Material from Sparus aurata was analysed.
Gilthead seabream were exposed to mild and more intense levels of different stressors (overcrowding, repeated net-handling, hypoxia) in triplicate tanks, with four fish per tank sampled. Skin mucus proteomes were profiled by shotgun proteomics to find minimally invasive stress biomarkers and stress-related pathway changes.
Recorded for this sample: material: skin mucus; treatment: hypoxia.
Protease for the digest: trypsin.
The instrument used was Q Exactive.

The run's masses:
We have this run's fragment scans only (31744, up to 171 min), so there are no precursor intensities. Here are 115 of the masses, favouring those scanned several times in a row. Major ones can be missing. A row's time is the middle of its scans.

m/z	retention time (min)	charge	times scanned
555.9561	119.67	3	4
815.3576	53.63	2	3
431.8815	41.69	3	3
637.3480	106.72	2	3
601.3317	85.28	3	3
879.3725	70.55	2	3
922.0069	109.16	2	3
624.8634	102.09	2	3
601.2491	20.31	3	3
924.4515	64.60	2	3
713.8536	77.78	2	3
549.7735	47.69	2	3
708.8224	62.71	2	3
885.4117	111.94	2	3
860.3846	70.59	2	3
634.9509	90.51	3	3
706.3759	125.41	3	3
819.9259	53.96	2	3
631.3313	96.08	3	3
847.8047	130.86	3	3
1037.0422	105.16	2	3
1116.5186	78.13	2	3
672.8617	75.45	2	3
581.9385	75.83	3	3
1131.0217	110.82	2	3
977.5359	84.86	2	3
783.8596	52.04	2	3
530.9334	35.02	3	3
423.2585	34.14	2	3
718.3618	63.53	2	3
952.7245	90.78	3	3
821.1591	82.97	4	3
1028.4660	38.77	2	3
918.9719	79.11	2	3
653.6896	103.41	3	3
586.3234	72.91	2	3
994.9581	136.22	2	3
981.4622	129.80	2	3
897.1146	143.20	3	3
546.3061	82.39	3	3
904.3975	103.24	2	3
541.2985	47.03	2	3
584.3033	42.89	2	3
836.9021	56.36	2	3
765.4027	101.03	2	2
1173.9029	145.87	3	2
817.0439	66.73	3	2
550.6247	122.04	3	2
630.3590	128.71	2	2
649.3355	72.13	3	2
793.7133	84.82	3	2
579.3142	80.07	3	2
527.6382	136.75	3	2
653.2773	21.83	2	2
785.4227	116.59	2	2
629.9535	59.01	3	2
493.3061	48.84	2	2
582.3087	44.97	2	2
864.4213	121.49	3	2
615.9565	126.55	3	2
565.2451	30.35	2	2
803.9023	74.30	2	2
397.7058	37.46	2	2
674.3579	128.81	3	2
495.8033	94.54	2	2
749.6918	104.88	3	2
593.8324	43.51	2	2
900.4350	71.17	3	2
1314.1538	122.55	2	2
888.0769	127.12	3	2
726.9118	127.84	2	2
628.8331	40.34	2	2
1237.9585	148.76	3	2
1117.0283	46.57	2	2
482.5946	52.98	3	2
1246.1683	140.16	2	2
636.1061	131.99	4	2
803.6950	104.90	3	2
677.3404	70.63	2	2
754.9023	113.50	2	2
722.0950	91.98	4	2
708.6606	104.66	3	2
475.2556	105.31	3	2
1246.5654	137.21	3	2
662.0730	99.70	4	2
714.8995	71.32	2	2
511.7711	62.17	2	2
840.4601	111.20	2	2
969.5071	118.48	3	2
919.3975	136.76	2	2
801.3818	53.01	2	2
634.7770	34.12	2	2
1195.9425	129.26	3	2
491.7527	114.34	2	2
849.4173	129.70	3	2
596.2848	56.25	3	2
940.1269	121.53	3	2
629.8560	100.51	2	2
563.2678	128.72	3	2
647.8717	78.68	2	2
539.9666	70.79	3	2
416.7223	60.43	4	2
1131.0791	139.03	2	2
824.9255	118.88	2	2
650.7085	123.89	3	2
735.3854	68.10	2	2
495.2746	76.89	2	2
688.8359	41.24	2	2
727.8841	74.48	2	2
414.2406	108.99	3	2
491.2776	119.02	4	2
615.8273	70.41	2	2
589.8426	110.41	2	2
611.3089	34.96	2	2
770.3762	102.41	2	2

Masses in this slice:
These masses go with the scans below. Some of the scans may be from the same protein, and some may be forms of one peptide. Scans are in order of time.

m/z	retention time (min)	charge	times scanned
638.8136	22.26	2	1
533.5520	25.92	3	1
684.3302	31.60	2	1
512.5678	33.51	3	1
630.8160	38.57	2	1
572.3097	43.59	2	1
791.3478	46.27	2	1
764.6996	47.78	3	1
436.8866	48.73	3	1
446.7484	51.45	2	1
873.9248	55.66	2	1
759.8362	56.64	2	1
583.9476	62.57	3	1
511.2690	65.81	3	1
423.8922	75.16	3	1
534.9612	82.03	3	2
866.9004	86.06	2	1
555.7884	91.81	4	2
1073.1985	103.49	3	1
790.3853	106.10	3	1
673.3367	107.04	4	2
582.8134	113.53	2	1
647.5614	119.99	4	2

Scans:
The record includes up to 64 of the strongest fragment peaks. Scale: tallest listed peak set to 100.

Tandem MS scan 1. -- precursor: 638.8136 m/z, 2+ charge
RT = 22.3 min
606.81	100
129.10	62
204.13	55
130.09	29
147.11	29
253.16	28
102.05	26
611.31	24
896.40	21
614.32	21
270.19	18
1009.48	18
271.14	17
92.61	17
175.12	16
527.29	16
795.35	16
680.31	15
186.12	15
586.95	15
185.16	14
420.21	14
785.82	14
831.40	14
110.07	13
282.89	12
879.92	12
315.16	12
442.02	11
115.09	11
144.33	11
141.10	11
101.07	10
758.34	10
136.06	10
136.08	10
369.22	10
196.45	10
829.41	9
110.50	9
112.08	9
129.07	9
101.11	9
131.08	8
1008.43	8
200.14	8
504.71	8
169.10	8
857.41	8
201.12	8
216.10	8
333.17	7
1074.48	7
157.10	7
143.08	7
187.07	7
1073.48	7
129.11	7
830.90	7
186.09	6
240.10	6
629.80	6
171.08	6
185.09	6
Suggested sequence: LRPEDM[Oxidation]VSEGK
ID confidence: secure
Source protein: Calpastatin (cast, A0A671UB68)
Fragment ions:
| m/z | ion |
|---|---|
| 101.11 | immonium K |
| 102.05 | immonium E |
| 129.10 | y1-H2O+ |
| 130.09 | y1-NH3+ |
| 147.11 | y1+ |
| 186.12 | y2-H2O+ |
| 204.13 | y2+ |
| 253.16 | b2-NH3+ |
| 270.19 | b2+ |
| 315.16 | y3-H2O+ |
| 333.17 | y3+ |
| 420.21 | y4+ |
| 606.81 | p-CH4SO++ |
| 611.31 | b5+ |
| 629.80 | p-H2O++ |
| 758.34 | b6+ |
| 829.41 | a7+ |
| 857.41 | b7+ |
| 1009.48 | b9-CH4SO+ |
| 1073.48 | b9+ |
| 1074.48 | b9+ 13C |

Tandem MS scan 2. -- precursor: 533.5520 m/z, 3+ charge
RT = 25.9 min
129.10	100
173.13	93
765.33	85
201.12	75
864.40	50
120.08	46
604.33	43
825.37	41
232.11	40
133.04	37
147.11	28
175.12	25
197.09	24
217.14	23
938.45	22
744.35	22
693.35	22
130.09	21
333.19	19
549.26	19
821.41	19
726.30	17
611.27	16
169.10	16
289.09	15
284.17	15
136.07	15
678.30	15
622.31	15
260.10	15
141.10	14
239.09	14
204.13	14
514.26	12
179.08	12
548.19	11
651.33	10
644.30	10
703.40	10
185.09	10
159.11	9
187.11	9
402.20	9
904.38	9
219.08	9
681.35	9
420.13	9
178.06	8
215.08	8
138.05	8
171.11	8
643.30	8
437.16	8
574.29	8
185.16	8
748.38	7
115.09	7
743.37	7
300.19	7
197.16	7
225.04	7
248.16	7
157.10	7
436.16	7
Suggested sequence: C[Carbamidomethyl]VC[Carbamidomethyl]QFC[Carbamidomethyl]TETEHK
ID confidence: secure
Source protein: E3 ubiquitin-protein ligase TRIM39-like (LOC115589113, A0A671VTT3)
Fragment ions:
| m/z | ion |
|---|---|
| 120.08 | immonium F |
| 129.10 | y1-H2O+ |
| 130.09 | y1-NH3+ |
| 133.04 | a1+ |
| 147.11 | y1+ |
| 232.11 | a2+ |
| 260.10 | b2+ |
| 284.17 | y2+ |
| 420.13 | b3+ |
| 436.16 | internal-C[Carbamidomethyl]QF |
| 514.26 | y4+ |
| 548.19 | b4+ |
| 643.30 | y5+ |
| 744.35 | y6+ |
| 904.38 | y7+ |

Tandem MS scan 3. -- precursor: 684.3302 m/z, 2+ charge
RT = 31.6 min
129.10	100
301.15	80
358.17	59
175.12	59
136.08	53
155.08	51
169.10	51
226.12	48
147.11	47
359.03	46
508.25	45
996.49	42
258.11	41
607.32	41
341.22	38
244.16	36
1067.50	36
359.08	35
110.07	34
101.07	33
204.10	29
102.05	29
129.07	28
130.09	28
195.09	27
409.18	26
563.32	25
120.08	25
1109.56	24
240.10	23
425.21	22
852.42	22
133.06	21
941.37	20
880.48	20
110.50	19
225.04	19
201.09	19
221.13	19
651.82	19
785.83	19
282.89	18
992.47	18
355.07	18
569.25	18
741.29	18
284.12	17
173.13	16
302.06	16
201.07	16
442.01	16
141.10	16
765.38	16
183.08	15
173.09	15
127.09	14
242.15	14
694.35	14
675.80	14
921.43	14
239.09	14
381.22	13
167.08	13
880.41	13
Suggested sequence: GHVDVVSASSAGPAN
ID confidence: secure
Source protein: Calpastatin (cast, A0A671UB68)
Fragment ions:
| m/z | ion |
|---|---|
| 110.07 | immonium H |
| 133.06 | y1+ |
| 195.09 | b2+ |
| 204.10 | y2+ |
| 226.12 | internal-AGP |
| 284.12 | y3-NH3+ |
| 301.15 | y3+ |
| 358.17 | y4+ |
| 409.18 | b4+ |
| 508.25 | b5+ |
| 607.32 | b6+ |
| 694.35 | b7+ |
| 765.38 | b8+ |
| 852.42 | b9+ |
| 921.43 | b10-H2O+ |
| 992.47 | b11-H2O+ |
| 1067.50 | b12+ |

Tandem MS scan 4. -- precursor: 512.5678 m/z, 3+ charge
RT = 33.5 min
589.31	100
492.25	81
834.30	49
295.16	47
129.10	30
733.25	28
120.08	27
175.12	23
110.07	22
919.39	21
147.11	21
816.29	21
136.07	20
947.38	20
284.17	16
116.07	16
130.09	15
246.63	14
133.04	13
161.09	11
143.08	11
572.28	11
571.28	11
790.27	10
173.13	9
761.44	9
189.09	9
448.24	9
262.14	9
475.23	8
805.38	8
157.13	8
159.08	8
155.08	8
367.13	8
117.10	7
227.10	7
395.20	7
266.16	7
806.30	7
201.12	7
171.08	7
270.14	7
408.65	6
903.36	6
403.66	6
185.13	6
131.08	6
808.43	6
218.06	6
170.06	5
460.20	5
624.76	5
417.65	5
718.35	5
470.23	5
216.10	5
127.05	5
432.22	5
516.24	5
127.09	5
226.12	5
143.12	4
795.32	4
Suggested sequence: C[Carbamidomethyl]GERDDTLPPGYR
ID confidence: secure
Source protein: Calpastatin (cast, A0A671UB68)
Fragment ions:
| m/z | ion |
|---|---|
| 127.09 | internal-PG-CO |
| 133.04 | a1+ |
| 136.07 | immonium Y |
| 155.08 | internal-PG |
| 175.12 | y1+ |
| 218.06 | b2+ |
| 246.63 | y4++ |
| 295.16 | y5++ |
| 367.13 | b6++ |
| 395.20 | y3+ |
| 408.65 | b7-H2O++ |
| 417.65 | b7++ |
| 475.23 | y4-NH3+ |
| 492.25 | y4+ |
| 572.28 | y5-NH3+ |
| 589.31 | y5+ |
| 733.25 | b6+ |
| 806.30 | a7+ |
| 816.29 | b7-H2O+ |
| 834.30 | b7+ |
| 919.39 | a8+ |
| 947.38 | b8+ |

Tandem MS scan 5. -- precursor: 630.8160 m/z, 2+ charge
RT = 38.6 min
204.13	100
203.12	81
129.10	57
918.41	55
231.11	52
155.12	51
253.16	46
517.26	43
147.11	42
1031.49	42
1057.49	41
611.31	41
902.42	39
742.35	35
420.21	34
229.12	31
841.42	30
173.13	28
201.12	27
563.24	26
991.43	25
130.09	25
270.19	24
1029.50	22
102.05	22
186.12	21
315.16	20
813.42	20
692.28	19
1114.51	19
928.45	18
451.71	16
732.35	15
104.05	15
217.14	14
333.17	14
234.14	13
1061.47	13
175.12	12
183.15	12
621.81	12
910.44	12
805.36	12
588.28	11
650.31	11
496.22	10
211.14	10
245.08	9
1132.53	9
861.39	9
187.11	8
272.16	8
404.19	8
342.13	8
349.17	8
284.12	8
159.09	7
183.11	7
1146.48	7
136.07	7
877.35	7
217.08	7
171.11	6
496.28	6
Compared with scan 1, the neutral mass is about 16.00 Da lighter. Recurring here: scan 1's b2+, b5+, y1+, y2+, y3+ and y4+. Shifted by that mass: scan 1's b6+ to 742.35, b7+ to 841.42, b9+ to 1057.49.
Suggested sequence: LRPEDMVSEGK
ID confidence: secure
Source protein: Calpastatin (cast, A0A671UB68)
Fragment ions:
| m/z | ion |
|---|---|
| 102.05 | immonium E |
| 104.05 | immonium M |
| 129.10 | y1-H2O+ |
| 130.09 | y1-NH3+ |
| 147.11 | y1+ |
| 186.12 | y2-H2O+ |
| 187.11 | y2-NH3+ |
| 203.12 | internal-MV-CO |
| 204.13 | y2+ |
| 217.08 | internal-SE |
| 231.11 | internal-MV |
| 245.08 | internal-ED |
| 253.16 | b2-NH3+ |
| 270.19 | b2+ |
| 315.16 | y3-H2O+ |
| 333.17 | y3+ |
| 342.13 | internal-PED |
| 420.21 | y4+ |
| 496.22 | y9++ |
| 496.28 | b4+ |
| 611.31 | b5+ |
| 621.81 | p-H2O++ |
| 650.31 | y6+ |
| 742.35 | b6+ |
| 813.42 | a7+ |
| 841.42 | b7+ |
| 910.44 | b8-H2O+ |
| 928.45 | b8+ |
| 991.43 | y9+ |
| 1029.50 | a9+ |
| 1057.49 | b9+ |
| 1114.51 | b10+ |
Looks chimeric with: TVALC[Carbamidomethyl]EPSPC[Carbamidomethyl]K, charge 2, m/z 631.30; its peaks: b2+ 201.12, b3+ 272.16, y3+ 404.19, y5+ 588.28, y7+ 877.35, y9+ 1061.47

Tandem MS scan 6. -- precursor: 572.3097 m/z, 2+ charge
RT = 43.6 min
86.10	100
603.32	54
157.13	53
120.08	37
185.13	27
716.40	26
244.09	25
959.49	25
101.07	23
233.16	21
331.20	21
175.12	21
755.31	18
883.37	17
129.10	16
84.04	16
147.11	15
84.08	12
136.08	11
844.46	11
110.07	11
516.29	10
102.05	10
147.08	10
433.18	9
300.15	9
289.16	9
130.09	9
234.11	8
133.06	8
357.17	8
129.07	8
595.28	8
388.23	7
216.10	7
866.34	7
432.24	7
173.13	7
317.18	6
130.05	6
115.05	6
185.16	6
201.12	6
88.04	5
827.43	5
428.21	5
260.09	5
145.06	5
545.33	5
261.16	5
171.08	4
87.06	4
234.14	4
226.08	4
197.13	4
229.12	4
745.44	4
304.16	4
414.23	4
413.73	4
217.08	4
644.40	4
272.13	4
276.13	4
Suggested sequence: ALDQLSQVNR
ID confidence: secure
Source protein: Rapunzel (rpz, A0A671W1X8)
Fragment ions:
| m/z | ion |
|---|---|
| 84.04 | immonium Q-NH3 |
| 86.10 | immonium L/I |
| 87.06 | immonium N |
| 88.04 | immonium D |
| 101.07 | immonium Q |
| 157.13 | a2+ |
| 173.13 | internal-LS-CO |
| 175.12 | y1+ |
| 185.13 | b2+ |
| 201.12 | internal-LS |
| 216.10 | internal-SQ |
| 229.12 | internal-LD |
| 244.09 | internal-DQ |
| 272.13 | y2-NH3+ |
| 289.16 | y2+ |
| 300.15 | b3+ |
| 357.17 | internal-LDQ |
| 388.23 | y3+ |
| 413.73 | y7-H2O++ |
| 414.23 | y7-H2O++ 13C |
| 428.21 | b4+ |
| 516.29 | y4+ |
| 603.32 | y5+ |
| 716.40 | y6+ |
| 827.43 | y7-NH3+ |
| 844.46 | y7+ |
| 959.49 | y8+ |

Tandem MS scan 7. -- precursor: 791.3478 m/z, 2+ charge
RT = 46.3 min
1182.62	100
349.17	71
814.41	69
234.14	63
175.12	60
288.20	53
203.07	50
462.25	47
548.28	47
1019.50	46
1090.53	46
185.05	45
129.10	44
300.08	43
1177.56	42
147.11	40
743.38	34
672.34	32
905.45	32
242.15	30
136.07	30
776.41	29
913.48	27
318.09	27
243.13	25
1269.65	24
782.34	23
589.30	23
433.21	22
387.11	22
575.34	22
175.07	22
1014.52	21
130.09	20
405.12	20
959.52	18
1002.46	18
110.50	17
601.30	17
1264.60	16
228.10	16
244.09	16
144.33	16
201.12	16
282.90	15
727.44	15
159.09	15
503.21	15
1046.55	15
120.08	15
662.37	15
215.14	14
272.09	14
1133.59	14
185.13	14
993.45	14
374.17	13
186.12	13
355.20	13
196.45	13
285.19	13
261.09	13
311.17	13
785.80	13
Suggested sequence: DSDSSANENSLLDSK
ID confidence: secure
Source protein: Ubiquitin-protein ligase E3A (ube3a, A0A671VBY4)
Fragment ions:
| m/z | ion |
|---|---|
| 129.10 | y1-H2O+ |
| 130.09 | y1-NH3+ |
| 147.11 | y1+ |
| 175.07 | a2+ |
| 185.05 | b2-H2O+ |
| 201.12 | internal-SL |
| 203.07 | b2+ |
| 234.14 | y2+ |
| 244.09 | internal-NE |
| 300.08 | b3-H2O+ |
| 318.09 | b3+ |
| 349.17 | y3+ |
| 387.11 | b4-H2O+ |
| 405.12 | b4+ |
| 462.25 | y4+ |
| 575.34 | y5+ |
| 662.37 | y6+ |
| 776.41 | y7+ |
| 782.34 | p-H2O++ |
| 905.45 | y8+ |
| 1002.46 | y9-NH3+ |
| 1019.50 | y9+ |
| 1090.53 | y10+ |
| 1177.56 | y11+ |
| 1264.60 | y12+ |

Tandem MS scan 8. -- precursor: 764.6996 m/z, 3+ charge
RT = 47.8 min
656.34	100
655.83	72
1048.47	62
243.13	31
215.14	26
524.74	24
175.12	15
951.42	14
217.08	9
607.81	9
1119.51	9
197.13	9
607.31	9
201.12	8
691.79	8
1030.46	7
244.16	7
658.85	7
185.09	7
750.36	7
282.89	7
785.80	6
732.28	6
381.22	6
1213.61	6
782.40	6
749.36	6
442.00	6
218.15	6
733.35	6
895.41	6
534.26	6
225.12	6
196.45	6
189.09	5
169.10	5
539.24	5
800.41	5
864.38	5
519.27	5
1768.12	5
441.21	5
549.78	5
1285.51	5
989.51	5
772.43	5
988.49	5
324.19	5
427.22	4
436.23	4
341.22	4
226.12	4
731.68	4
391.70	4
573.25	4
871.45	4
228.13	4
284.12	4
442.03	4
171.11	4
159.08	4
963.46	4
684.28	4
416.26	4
Suggested sequence: ELVTGGATAAGSSAAPSDTEATEAK
ID confidence: probable
Source protein: TNFAIP3-interacting protein 1 (TNIP1, A0A671U1M7)
Fragment ions:
| m/z | ion |
|---|---|
| 201.12 | y2-NH3+ |
| 215.14 | a2+ |
| 218.15 | y2+ |
| 225.12 | b2-H2O+ |
| 243.13 | b2+ |
| 324.19 | b3-H2O+ |
| 519.27 | y5+ |
| 524.74 | y10++ |
| 749.36 | y7+ |
| 782.40 | b9-H2O+ |
| 800.41 | b9+ |
| 864.38 | y8+ |
| 871.45 | b10+ |
| 951.42 | y9+ |
| 1030.46 | y10-H2O+ |
| 1048.47 | y10+ |
| 1119.51 | y11+ |

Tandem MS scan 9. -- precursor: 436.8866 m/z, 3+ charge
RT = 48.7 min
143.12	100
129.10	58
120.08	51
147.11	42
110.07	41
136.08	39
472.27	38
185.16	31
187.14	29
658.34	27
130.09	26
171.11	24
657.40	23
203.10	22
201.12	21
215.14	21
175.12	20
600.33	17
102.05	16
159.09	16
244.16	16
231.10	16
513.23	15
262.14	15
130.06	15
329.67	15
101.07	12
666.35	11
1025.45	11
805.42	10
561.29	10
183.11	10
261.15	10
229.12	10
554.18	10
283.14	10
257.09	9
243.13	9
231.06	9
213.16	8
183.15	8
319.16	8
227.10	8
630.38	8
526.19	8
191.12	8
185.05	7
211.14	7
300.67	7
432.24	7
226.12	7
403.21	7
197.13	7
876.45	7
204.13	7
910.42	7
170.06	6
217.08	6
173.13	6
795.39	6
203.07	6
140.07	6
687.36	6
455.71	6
Suggested sequence: GLIDDEGHPLDK
ID confidence: secure
Source protein: Rapunzel 2 (rpz2, A0A671VVZ3)
Fragment ions:
| m/z | ion |
|---|---|
| 102.05 | immonium E |
| 110.07 | immonium H |
| 129.10 | y1-H2O+ |
| 130.09 | y1-NH3+ |
| 143.12 | a2+ |
| 147.11 | y1+ |
| 171.11 | b2+ |
| 262.14 | y2+ |
| 455.71 | y8++ |
| 472.27 | y4+ |
| 513.23 | y9++ |
| 666.35 | y6+ |
| 795.39 | y7+ |
| 910.42 | y8+ |
| 1025.45 | y9+ |

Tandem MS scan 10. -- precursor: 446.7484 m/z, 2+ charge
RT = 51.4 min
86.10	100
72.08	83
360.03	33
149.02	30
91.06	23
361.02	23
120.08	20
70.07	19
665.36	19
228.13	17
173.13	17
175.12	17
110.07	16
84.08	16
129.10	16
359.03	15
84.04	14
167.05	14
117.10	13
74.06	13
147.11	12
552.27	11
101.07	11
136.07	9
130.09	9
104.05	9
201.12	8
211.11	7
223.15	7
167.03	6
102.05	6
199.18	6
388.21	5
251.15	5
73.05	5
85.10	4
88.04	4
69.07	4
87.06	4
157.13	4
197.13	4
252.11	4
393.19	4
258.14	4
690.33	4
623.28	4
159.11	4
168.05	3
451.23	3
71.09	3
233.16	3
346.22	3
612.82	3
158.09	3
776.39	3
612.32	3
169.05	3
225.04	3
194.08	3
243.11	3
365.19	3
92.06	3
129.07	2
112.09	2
Suggested sequence: VQITFER
ID confidence: probable
Source protein: Spliceosome associated factor 3, U4/U6 recycling protein (SART3, A0A671X2E6)
Fragment ions:
| m/z | ion |
|---|---|
| 72.08 | immonium V |
| 74.06 | immonium T |
| 84.04 | immonium E-H2O |
| 86.10 | immonium L/I |
| 101.07 | immonium Q |
| 102.05 | immonium E |
| 112.09 | immonium R-NH3 |
| 120.08 | immonium F |
| 158.09 | y1-NH3+ |
| 175.12 | y1+ |
| 211.11 | b2-NH3+ |
| 228.13 | b2+ |
| 388.21 | y6-H2O++ |
| 451.23 | y3+ |
| 552.27 | y4+ |
| 665.36 | y5+ |
| 776.39 | y6-NH3+ |

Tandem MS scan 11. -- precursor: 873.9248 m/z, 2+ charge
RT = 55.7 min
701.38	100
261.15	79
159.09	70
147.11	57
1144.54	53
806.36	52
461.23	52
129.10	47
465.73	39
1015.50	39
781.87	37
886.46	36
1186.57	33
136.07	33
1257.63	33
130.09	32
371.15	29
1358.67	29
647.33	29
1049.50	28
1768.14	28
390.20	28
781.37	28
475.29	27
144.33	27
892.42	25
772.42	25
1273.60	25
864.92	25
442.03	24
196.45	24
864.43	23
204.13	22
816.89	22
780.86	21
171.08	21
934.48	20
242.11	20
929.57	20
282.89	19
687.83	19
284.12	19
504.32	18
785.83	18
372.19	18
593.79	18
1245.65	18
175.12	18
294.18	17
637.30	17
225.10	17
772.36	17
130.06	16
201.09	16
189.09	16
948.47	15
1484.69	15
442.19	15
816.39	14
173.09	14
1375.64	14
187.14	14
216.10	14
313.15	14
Suggested sequence: TSAETLEENAPESQLK
ID confidence: secure
Source protein: GC-rich sequence DNA-binding factor 2 (gcfc2, A0A671UZV8)
Fragment ions:
| m/z | ion |
|---|---|
| 129.10 | y1-H2O+ |
| 130.09 | y1-NH3+ |
| 147.11 | y1+ |
| 171.08 | b2-H2O+ |
| 189.09 | b2+ |
| 242.11 | b3-H2O+ |
| 371.15 | b4-H2O+ |
| 442.19 | internal-PESQ |
| 475.29 | y4+ |
| 701.38 | y6+ |
| 772.42 | y7+ |
| 886.46 | y8+ |
| 1015.50 | y9+ |
| 1144.54 | y10+ |
| 1257.63 | y11+ |
| 1358.67 | y12+ |
Looks chimeric with: LAWTSHDSTVSVAEGGK, charge 2, m/z 872.92; its peaks: y2+ 204.13, y3+ 261.15, y4+ 390.20, y5+ 461.23, y7+ 647.33, y10+ 934.48, y11+ 1049.50, y12+ 1186.57, y13+ 1273.60, b14+ 1484.69

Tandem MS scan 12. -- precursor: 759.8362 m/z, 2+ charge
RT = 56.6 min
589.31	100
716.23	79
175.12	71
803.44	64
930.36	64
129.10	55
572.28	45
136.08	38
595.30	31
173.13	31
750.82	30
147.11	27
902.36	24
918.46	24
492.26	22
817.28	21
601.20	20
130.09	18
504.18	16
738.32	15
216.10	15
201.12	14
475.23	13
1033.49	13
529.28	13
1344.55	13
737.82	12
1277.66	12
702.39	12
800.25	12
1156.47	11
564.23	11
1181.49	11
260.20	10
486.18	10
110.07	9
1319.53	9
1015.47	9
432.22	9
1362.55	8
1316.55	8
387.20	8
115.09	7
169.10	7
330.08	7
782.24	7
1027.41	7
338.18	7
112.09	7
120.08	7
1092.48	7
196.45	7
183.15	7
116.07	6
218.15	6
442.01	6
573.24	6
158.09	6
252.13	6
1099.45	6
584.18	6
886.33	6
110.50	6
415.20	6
Against scan 4, the neutral mass is about 17.02 Da lighter. The peaks in common include that scan's y1+, y4+ and y5+. Moved by the same mass: scan 4's b6+ to 716.23, b7+ to 817.28, b8+ to 930.36.
Suggested sequence: C[Pyro-carbamidomethyl]GERDDTLPPGYR
ID confidence: favoured
Source protein: Calpastatin (cast, A0A671UB68), if the peptide is right
Fragment ions:
| m/z | ion |
|---|---|
| 112.09 | immonium R-NH3 |
| 136.08 | immonium Y |
| 158.09 | y1-NH3+ |
| 175.12 | y1+ |
| 252.13 | internal-PPG |
| 330.08 | b3+ |
| 338.18 | y2+ |
| 415.20 | internal-PPGY |
| 475.23 | y4-NH3+ |
| 486.18 | b4+ |
| 492.26 | y4+ |
| 572.28 | y5-NH3+ |
| 584.18 | b5-NH3+ |
| 589.31 | y5+ |
| 595.30 | y10++ |
| 601.20 | b5+ |
| 702.39 | y6+ |
| 716.23 | b6+ |
| 800.25 | b7-NH3+ |
| 803.44 | y7+ |
| 817.28 | b7+ |
| 902.36 | a8+ |
| 918.46 | y8+ |
| 930.36 | b8+ |
| 1015.47 | y9-H2O+ |
| 1027.41 | b9+ |
| 1033.49 | y9+ |
| 1181.49 | b11+ |
| 1316.55 | a12+ |
| 1344.55 | b12+ |

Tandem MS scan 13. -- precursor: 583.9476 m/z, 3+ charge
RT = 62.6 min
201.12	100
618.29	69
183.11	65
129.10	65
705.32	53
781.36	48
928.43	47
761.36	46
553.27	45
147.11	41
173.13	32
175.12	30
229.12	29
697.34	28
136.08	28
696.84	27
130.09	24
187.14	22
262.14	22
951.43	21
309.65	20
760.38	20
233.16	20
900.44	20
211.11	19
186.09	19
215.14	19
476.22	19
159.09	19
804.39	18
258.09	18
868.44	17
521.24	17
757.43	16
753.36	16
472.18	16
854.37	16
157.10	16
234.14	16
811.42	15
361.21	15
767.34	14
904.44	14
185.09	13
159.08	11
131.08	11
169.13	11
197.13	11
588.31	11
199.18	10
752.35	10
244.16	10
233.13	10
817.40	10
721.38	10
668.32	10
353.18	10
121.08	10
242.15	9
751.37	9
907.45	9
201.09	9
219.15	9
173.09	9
Suggested sequence: EVEGRPMFVSPC[Carbamidomethyl]VDK
ID confidence: secure
Source protein: Spliceosome associated factor 3, U4/U6 recycling protein (SART3, A0A671X2E6)
Fragment ions:
| m/z | ion |
|---|---|
| 129.10 | y1-H2O+ |
| 130.09 | y1-NH3+ |
| 147.11 | y1+ |
| 157.10 | internal-SP-CO |
| 185.09 | internal-SP |
| 201.12 | a2+ |
| 211.11 | b2-H2O+ |
| 229.12 | b2+ |
| 258.09 | internal-PC[Carbamidomethyl] |
| 262.14 | y2+ |
| 309.65 | y5++ |
| 361.21 | y3+ |
| 472.18 | internal-PC[Carbamidomethyl]VD |
| 521.24 | y4+ |
| 553.27 | b5-H2O+ |
| 618.29 | y5+ |
| 696.84 | y12++ |
| 697.34 | y12++ 13C |
| 705.32 | y6+ |
| 752.35 | y13-H2O++ |
| 761.36 | y13++ |
| 781.36 | b7-H2O+ |
| 804.39 | y7+ |
| 928.43 | b8-H2O+ |

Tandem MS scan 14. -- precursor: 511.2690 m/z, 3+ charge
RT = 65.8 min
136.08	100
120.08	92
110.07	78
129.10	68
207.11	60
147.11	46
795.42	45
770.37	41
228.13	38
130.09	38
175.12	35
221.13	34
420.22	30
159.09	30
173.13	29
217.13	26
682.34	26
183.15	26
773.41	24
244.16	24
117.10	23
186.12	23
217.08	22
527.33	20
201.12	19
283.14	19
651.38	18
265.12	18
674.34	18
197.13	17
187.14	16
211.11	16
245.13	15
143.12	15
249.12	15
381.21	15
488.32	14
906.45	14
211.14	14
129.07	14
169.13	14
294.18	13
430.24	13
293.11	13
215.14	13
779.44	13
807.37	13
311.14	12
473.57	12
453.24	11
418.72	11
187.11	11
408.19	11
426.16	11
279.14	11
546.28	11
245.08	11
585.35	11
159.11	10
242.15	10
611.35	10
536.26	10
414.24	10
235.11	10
Suggested sequence: IPFYLQPHSSSGAK
ID confidence: probable
Source protein: WD repeat-containing protein 48 (WDR48, A0A671Y8L3)
Fragment ions:
| m/z | ion |
|---|---|
| 110.07 | immonium H |
| 120.08 | immonium F |
| 129.10 | y1-H2O+ |
| 130.09 | y1-NH3+ |
| 136.08 | immonium Y |
| 147.11 | y1+ |
| 183.15 | a2+ |
| 201.12 | y2-NH3+ |
| 211.14 | b2+ |
| 408.19 | internal-PFY |
| 473.57 | y13+++ |
| 536.26 | y6+ |
| 770.37 | y8+ |

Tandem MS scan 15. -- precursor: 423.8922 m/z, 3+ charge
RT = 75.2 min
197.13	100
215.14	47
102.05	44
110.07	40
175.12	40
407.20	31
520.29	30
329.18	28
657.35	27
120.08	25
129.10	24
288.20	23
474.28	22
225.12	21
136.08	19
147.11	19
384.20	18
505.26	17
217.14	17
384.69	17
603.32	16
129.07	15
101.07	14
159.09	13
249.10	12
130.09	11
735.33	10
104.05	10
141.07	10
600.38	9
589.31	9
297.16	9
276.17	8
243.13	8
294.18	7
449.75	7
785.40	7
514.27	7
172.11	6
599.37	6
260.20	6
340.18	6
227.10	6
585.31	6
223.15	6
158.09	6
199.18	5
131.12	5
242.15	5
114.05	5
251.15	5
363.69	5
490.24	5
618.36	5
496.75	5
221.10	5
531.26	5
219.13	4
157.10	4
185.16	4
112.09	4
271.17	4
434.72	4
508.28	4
Suggested sequence: ELELQHIMTR
ID confidence: secure
Source protein: Caspase-3 (CASP3, A0A671YFG9)
Fragment ions:
| m/z | ion |
|---|---|
| 101.07 | immonium Q |
| 102.05 | a1+ |
| 104.05 | immonium M |
| 110.07 | immonium H |
| 112.09 | immonium R-NH3 |
| 158.09 | y1-NH3+ |
| 175.12 | y1+ |
| 215.14 | a2+ |
| 223.15 | internal-HI-CO |
| 225.12 | b2-H2O+ |
| 242.15 | internal-LQ |
| 243.13 | b2+ |
| 251.15 | internal-HI |
| 276.17 | y2+ |
| 329.18 | y5++ |
| 384.20 | y6-H2O++ |
| 384.69 | y6-NH3++ |
| 407.20 | y3+ |
| 449.75 | y7++ |
| 505.26 | y8-H2O++ |
| 514.27 | y8++ |
| 520.29 | y4+ |
| 657.35 | y5+ |
| 785.40 | y6+ |

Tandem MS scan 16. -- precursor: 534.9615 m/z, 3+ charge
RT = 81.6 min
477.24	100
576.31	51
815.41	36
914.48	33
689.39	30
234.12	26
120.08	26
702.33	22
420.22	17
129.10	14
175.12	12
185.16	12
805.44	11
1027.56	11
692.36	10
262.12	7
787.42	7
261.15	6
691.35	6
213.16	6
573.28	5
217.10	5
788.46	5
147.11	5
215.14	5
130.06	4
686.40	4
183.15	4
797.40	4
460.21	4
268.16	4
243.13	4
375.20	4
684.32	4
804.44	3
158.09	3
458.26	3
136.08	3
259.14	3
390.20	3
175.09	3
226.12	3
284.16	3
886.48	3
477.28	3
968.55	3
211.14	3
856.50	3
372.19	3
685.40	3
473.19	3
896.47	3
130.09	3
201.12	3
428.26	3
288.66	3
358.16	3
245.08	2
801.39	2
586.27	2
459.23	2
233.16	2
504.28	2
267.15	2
Suggested sequence: KTDIDEIVLVGGSTR
ID confidence: secure
Source protein: Endoplasmic reticulum chaperone BIP (HSPA5, A0A671V0X6)
Fragment ions:
| m/z | ion |
|---|---|
| 158.09 | y1-NH3+ |
| 175.12 | y1+ |
| 185.16 | internal-IV-CO |
| 213.16 | internal-IV |
| 215.14 | internal-EI-CO |
| 243.13 | internal-EI |
| 245.08 | internal-DE |
| 259.14 | y2-NH3+ |
| 288.66 | y6++ |
| 358.16 | internal-IDE |
| 420.22 | y4+ |
| 458.26 | b4+ |
| 459.23 | y5-H2O+ |
| 460.21 | y5-NH3+ |
| 473.19 | internal-DIDE |
| 477.24 | y5+ |
| 573.28 | b5+ |
| 576.31 | y6+ |
| 684.32 | b6-H2O+ |
| 689.39 | y7+ |
| 702.33 | b6+ |
| 787.42 | a7+ |
| 788.46 | y8+ |
| 797.40 | b7-H2O+ |
| 815.41 | b7+ |
| 886.48 | a8+ |
| 896.47 | b8-H2O+ |
| 914.48 | b8+ |
| 1027.56 | b9+ |

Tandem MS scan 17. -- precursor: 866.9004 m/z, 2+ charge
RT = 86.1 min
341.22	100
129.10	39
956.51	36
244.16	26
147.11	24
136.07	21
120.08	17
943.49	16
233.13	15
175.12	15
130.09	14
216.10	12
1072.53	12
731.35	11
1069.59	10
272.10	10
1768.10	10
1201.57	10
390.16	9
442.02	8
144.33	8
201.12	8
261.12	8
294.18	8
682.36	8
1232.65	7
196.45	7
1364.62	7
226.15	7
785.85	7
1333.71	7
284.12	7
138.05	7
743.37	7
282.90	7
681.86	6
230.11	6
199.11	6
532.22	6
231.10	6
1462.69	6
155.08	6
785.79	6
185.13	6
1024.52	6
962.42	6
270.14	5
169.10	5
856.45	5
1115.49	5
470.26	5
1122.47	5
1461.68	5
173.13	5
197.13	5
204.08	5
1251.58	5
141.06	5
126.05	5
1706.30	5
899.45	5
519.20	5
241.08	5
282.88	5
Suggested sequence: C[Pyro-carbamidomethyl]KPYEESLMAAEPPK
ID confidence: favoured
Source protein: Spliceosome associated factor 3, U4/U6 recycling protein (SART3, A0A671X2E6), if the peptide is right
Fragment ions:
| m/z | ion |
|---|---|
| 129.10 | y1-H2O+ |
| 130.09 | y1-NH3+ |
| 136.07 | immonium Y |
| 147.11 | y1+ |
| 173.13 | internal-SL-CO |
| 201.12 | internal-SL |
| 226.15 | y2-H2O+ |
| 233.13 | internal-PY-CO |
| 244.16 | y2+ |
| 261.12 | internal-PY |
| 272.10 | b2+ |
| 341.22 | y3+ |
| 390.16 | internal-PYE |
| 470.26 | y4+ |
| 519.20 | internal-PYEE |
| 532.22 | b4+ |
| 731.35 | y13++ |
| 743.37 | y7+ |
| 856.45 | y8+ |
| 943.49 | y9+ |
| 1072.53 | y10+ |
| 1201.57 | y11+ |
| 1364.62 | y12+ |
| 1461.68 | y13+ |

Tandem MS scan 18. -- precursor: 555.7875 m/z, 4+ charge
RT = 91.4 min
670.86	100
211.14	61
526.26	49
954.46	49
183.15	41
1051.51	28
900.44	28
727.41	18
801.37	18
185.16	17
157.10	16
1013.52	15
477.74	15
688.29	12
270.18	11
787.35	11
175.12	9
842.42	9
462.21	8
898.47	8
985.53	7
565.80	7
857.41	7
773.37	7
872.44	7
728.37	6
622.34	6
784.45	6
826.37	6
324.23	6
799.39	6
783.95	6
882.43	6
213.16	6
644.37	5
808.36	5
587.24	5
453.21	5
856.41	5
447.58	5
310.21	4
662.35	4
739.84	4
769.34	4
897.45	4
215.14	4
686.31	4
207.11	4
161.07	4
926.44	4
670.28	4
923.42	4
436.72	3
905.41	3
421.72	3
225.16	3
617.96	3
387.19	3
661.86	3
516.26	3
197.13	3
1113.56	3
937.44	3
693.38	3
Suggested sequence: GVLVGEREDTLPPEYRFDK
ID confidence: probable
Source protein: Calpastatin (cast, A0A671UB68)
Fragment ions:
| m/z | ion |
|---|---|
| 157.10 | b2+ |
| 270.18 | b3+ |
| 477.74 | y7++ |
| 526.26 | y8++ |
| 617.96 | y15+++ |
| 728.37 | y5+ |
| 808.36 | internal-PEYRFD |
| 857.41 | y6+ |
| 926.44 | y15++ |
| 937.44 | y7-NH3+ |
| 954.46 | y7+ |
| 1051.51 | y8+ |

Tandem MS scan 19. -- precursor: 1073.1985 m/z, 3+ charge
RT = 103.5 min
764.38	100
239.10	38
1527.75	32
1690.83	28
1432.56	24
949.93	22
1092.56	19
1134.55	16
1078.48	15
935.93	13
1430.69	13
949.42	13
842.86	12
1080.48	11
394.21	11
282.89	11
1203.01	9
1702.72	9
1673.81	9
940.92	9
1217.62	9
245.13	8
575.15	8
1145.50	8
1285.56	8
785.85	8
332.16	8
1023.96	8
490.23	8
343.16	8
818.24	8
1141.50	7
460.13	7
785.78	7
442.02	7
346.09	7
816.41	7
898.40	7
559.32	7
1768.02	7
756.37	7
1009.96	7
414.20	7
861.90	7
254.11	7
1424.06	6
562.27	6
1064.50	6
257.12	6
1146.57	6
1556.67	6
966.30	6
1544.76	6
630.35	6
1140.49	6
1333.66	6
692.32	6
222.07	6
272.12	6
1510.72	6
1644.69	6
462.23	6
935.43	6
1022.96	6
Suggested sequence: ALEEALNLHTPSASQQPPAQGNFADAANNLK
ID confidence: probable
Source protein: TNFAIP3-interacting protein 1 (TNIP1, A0A671U1M7)
Fragment ions:
| m/z | ion |
|---|---|
| 257.12 | internal-AQG |
| 343.16 | internal-PSAS |
| 394.21 | internal-QPPA |
| 559.32 | y5+ |
| 630.35 | y6+ |
| 764.38 | y15++ |
| 816.41 | y8+ |
| 1092.56 | b10+ |
| 1134.55 | y11+ |
| 1430.69 | y14+ |
| 1510.72 | y15-NH3+ |
| 1527.75 | y15+ |
| 1544.76 | b15-H2O+ |
| 1673.81 | b16-NH3+ |
| 1690.83 | b16+ |

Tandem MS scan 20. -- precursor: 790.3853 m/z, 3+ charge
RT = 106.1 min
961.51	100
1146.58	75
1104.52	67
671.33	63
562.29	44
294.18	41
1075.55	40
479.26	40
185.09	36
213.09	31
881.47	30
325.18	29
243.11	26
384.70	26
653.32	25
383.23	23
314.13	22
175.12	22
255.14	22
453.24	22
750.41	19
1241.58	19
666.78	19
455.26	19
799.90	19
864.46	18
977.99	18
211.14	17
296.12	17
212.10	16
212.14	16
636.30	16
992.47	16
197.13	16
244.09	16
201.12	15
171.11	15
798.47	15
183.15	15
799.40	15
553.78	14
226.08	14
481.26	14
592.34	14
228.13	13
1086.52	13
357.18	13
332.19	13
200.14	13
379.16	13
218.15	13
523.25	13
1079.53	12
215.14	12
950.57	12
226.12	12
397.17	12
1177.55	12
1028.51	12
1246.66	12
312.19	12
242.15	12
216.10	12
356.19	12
Suggested sequence: DPTTNEITAAIHPQLQDNDFK isolated at M+1
ID confidence: uncertain
Other contenders: DPTTN[Deamidated]EITAAIHPQLQDNDFK (outside chance)
Source protein: N-acyl-aromatic-L-amino acid amidohydrolase (LOC115583304, A0A671TVW0)
Fragment ions (best match):
| m/z | ion |
|---|---|
| 185.09 | a2+ |
| 213.09 | b2+ |
| 294.18 | y2+ |
| 296.12 | b3-H2O+ |
| 314.13 | b3+ |
| 357.18 | internal-NEI |
| 397.17 | b4-H2O+ |
| 523.25 | y4+ |
| 799.40 | y14++ |
| 799.90 | y14++ 13C |
| 1086.52 | y9-H2O+ |
| 1104.52 | y9+ |
| 1241.58 | y10+ |

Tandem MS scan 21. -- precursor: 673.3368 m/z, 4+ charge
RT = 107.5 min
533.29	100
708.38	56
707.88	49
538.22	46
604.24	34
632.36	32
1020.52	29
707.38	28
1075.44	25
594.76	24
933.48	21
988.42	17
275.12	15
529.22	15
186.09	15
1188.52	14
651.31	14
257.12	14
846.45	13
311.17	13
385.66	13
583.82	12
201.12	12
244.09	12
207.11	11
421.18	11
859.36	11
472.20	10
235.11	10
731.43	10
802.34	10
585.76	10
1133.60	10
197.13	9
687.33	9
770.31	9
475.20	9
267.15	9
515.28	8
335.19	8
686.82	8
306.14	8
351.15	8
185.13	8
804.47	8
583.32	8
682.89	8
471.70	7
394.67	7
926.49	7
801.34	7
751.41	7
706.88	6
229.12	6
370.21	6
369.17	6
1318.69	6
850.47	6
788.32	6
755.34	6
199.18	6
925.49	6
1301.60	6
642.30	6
Suggested sequence: HHAEEPSATDLLAGQLSSDVVPTSTK
ID confidence: secure
Source protein: Calpastatin (cast, A0A671UB68)
Fragment ions:
| m/z | ion |
|---|---|
| 185.13 | internal-LA |
| 186.09 | internal-GQ |
| 197.13 | internal-VP |
| 201.12 | internal-LS |
| 229.12 | internal-DL |
| 257.12 | internal-AGQ |
| 267.15 | y5++ |
| 275.12 | b2+ |
| 335.19 | y3+ |
| 351.15 | b6++ |
| 370.21 | internal-LAGQ |
| 385.66 | b7-H2O++ |
| 394.67 | b7++ |
| 421.18 | b8-H2O++ |
| 471.70 | b9-H2O++ |
| 472.20 | internal-PSATD |
| 475.20 | b4+ |
| 515.28 | y5-H2O+ |
| 529.22 | b10-H2O++ |
| 533.29 | y5+ |
| 538.22 | b10++ |
| 585.76 | b11-H2O++ |
| 594.76 | b11++ |
| 604.24 | b5+ |
| 632.36 | y6+ |
| 642.30 | b12-H2O++ |
| 651.31 | b12++ |
| 686.82 | b13++ |
| 687.33 | b13++ 13C |
| 731.43 | y7+ |
| 770.31 | b7-H2O+ |
| 788.32 | b7+ |
| 846.45 | y8+ |
| 859.36 | b8+ |
| 933.48 | y9+ |
| 1020.52 | y10+ |
| 1075.44 | b10+ |
| 1133.60 | y11+ |
| 1188.52 | b11+ |
| 1301.60 | b12+ |
| 1318.69 | y13+ |

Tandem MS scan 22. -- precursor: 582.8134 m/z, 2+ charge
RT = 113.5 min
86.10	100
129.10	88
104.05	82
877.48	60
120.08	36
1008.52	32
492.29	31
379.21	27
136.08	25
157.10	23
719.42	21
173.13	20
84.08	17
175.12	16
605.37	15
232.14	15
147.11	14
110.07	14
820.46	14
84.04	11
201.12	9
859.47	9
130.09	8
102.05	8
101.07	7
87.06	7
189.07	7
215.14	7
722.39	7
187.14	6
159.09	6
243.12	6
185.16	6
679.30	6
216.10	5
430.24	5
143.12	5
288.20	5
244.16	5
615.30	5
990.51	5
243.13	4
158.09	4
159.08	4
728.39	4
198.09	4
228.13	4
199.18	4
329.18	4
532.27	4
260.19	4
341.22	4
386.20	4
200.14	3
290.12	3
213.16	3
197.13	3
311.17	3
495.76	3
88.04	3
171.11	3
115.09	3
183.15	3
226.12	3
Suggested sequence: GVMGTNLLFGR
ID confidence: secure
Source protein: Rapunzel 2 (rpz2, A0A671VVZ3)
Fragment ions:
| m/z | ion |
|---|---|
| 86.10 | immonium L/I |
| 87.06 | immonium N |
| 104.05 | immonium M |
| 120.08 | immonium F |
| 129.10 | a2+ |
| 157.10 | b2+ |
| 158.09 | y1-NH3+ |
| 159.08 | internal-GT |
| 175.12 | y1+ |
| 189.07 | internal-MG |
| 198.09 | internal-TN-H2O |
| 200.14 | internal-NL-CO |
| 216.10 | internal-TN |
| 228.13 | internal-NL |
| 232.14 | y2+ |
| 290.12 | internal-MGT |
| 311.17 | internal-TNL-H2O |
| 329.18 | internal-TNL |
| 341.22 | internal-NLL |
| 379.21 | y3+ |
| 386.20 | internal-GTNL |
| 430.24 | y8-H2O++ |
| 492.29 | y4+ |
| 495.76 | y9-H2O++ |
| 605.37 | y5+ |
| 719.42 | y6+ |
| 820.46 | y7+ |
| 859.47 | y8-H2O+ |
| 877.48 | y8+ |
| 990.51 | b10+ |
| 1008.52 | y9+ |

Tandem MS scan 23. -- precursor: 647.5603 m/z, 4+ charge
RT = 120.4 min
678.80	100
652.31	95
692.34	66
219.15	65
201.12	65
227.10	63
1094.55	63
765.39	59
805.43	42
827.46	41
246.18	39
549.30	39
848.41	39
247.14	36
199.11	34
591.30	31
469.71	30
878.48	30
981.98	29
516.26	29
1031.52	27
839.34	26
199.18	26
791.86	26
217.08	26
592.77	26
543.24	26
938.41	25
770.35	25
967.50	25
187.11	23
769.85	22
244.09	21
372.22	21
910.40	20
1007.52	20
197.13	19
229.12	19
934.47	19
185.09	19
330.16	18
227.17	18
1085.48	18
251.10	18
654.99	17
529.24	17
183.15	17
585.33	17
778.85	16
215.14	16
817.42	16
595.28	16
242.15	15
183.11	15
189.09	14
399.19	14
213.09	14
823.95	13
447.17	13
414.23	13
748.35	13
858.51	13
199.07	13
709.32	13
Suggested sequence: DTSNHFHVFVGDLSPEITTEDVK
ID confidence: secure
Source protein: Cytotoxic granule associated RNA binding protein TIA1 (tia1, A0A671XQA6)
Fragment ions:
| m/z | ion |
|---|---|
| 189.09 | a2+ |
| 199.07 | b2-H2O+ |
| 217.08 | b2+ |
| 246.18 | y2+ |
| 447.17 | internal-TTED |
| 469.71 | b8++ |
| 516.26 | y9++ |
| 543.24 | b9++ |
| 591.30 | y5+ |
| 592.77 | b10++ |
| 678.80 | b12++ |
| 692.34 | y6+ |
| 769.85 | b14-H2O++ |
| 770.35 | b14-H2O++ 13C |
| 778.85 | b14++ |
| 805.43 | y7+ |
| 839.34 | b7+ |
| 934.47 | y8+ |
| 938.41 | b8+ |
| 1031.52 | y9+ |
| 1085.48 | b9+ |

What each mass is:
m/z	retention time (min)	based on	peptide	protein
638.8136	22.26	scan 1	LRPEDM[Oxidation]VSEGK	cast
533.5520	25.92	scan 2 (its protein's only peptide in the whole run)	C[Carbamidomethyl]VC[Carbamidomethyl]QFC[Carbamidomethyl]TETEHK	E3 ubiquitin-protein ligase TRIM39-like (A0A671VTT3) (rests on one peptide)
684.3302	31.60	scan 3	GHVDVVSASSAGPAN	cast
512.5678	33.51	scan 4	C[Carbamidomethyl]GERDDTLPPGYR	cast
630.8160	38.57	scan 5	LRPEDMVSEGK	cast
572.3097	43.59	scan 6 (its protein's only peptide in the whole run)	ALDQLSQVNR	rpz (rests on one peptide)
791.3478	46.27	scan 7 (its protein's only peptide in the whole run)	DSDSSANENSLLDSK	ube3a (rests on one peptide)
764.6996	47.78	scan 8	ELVTGGATAAGSSAAPSDTEATEAK	TNIP1
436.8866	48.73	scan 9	GLIDDEGHPLDK	rpz2
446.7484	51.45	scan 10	VQITFER	SART3
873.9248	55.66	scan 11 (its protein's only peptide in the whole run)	TSAETLEENAPESQLK	gcfc2 (rests on one peptide)
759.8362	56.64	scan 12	C[Pyro-carbamidomethyl]GERDDTLPPGYR (uncertain)	cast, if the peptide is right
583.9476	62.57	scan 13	EVEGRPMFVSPC[Carbamidomethyl]VDK	SART3
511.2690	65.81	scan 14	IPFYLQPHSSSGAK	WDR48
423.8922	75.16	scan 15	ELELQHIMTR	CASP3
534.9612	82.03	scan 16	KTDIDEIVLVGGSTR	HSPA5
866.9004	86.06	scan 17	C[Pyro-carbamidomethyl]KPYEESLMAAEPPK (uncertain)	SART3, if the peptide is right
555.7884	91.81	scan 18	GVLVGEREDTLPPEYRFDK	cast
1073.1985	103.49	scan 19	ALEEALNLHTPSASQQPPAQGNFADAANNLK	TNIP1
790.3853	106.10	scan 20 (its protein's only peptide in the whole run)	DPTTNEITAAIHPQLQDNDFK isolated at M+1 (uncertain)	N-acyl-aromatic-L-amino acid amidohydrolase (A0A671TVW0) (rests on one peptide)
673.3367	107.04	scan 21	HHAEEPSATDLLAGQLSSDVVPTSTK	cast
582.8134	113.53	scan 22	GVMGTNLLFGR	rpz2
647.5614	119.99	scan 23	DTSNHFHVFVGDLSPEITTEDVK	tia1

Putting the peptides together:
- Scans 1, 3, 4, 5, 18 and 21: 5 peptides of Calpastatin (cast, A0A671UB68). These scans cover residues 241-253, 302-316, 386-396, 746-764 and 1015-1040 of its 1045 residues. Scan 12 may belong here too.
- Scans 8 and 19: 2 peptides of TNFAIP3-interacting protein 1 (TNIP1, A0A671U1M7). These scans cover residues 256-280 and 443-473 of its 690 residues.
- Scans 9 and 22: 2 peptides of Rapunzel 2 (rpz2, A0A671VVZ3). These scans cover residues 45-56 and 142-152 of its 228 residues.
- Scans 10 and 13: 2 peptides of Spliceosome associated factor 3, U4/U6 recycling protein (SART3, A0A671X2E6). These scans cover residues 311-317 and 751-765 of its 950 residues. Scan 17 may belong here too.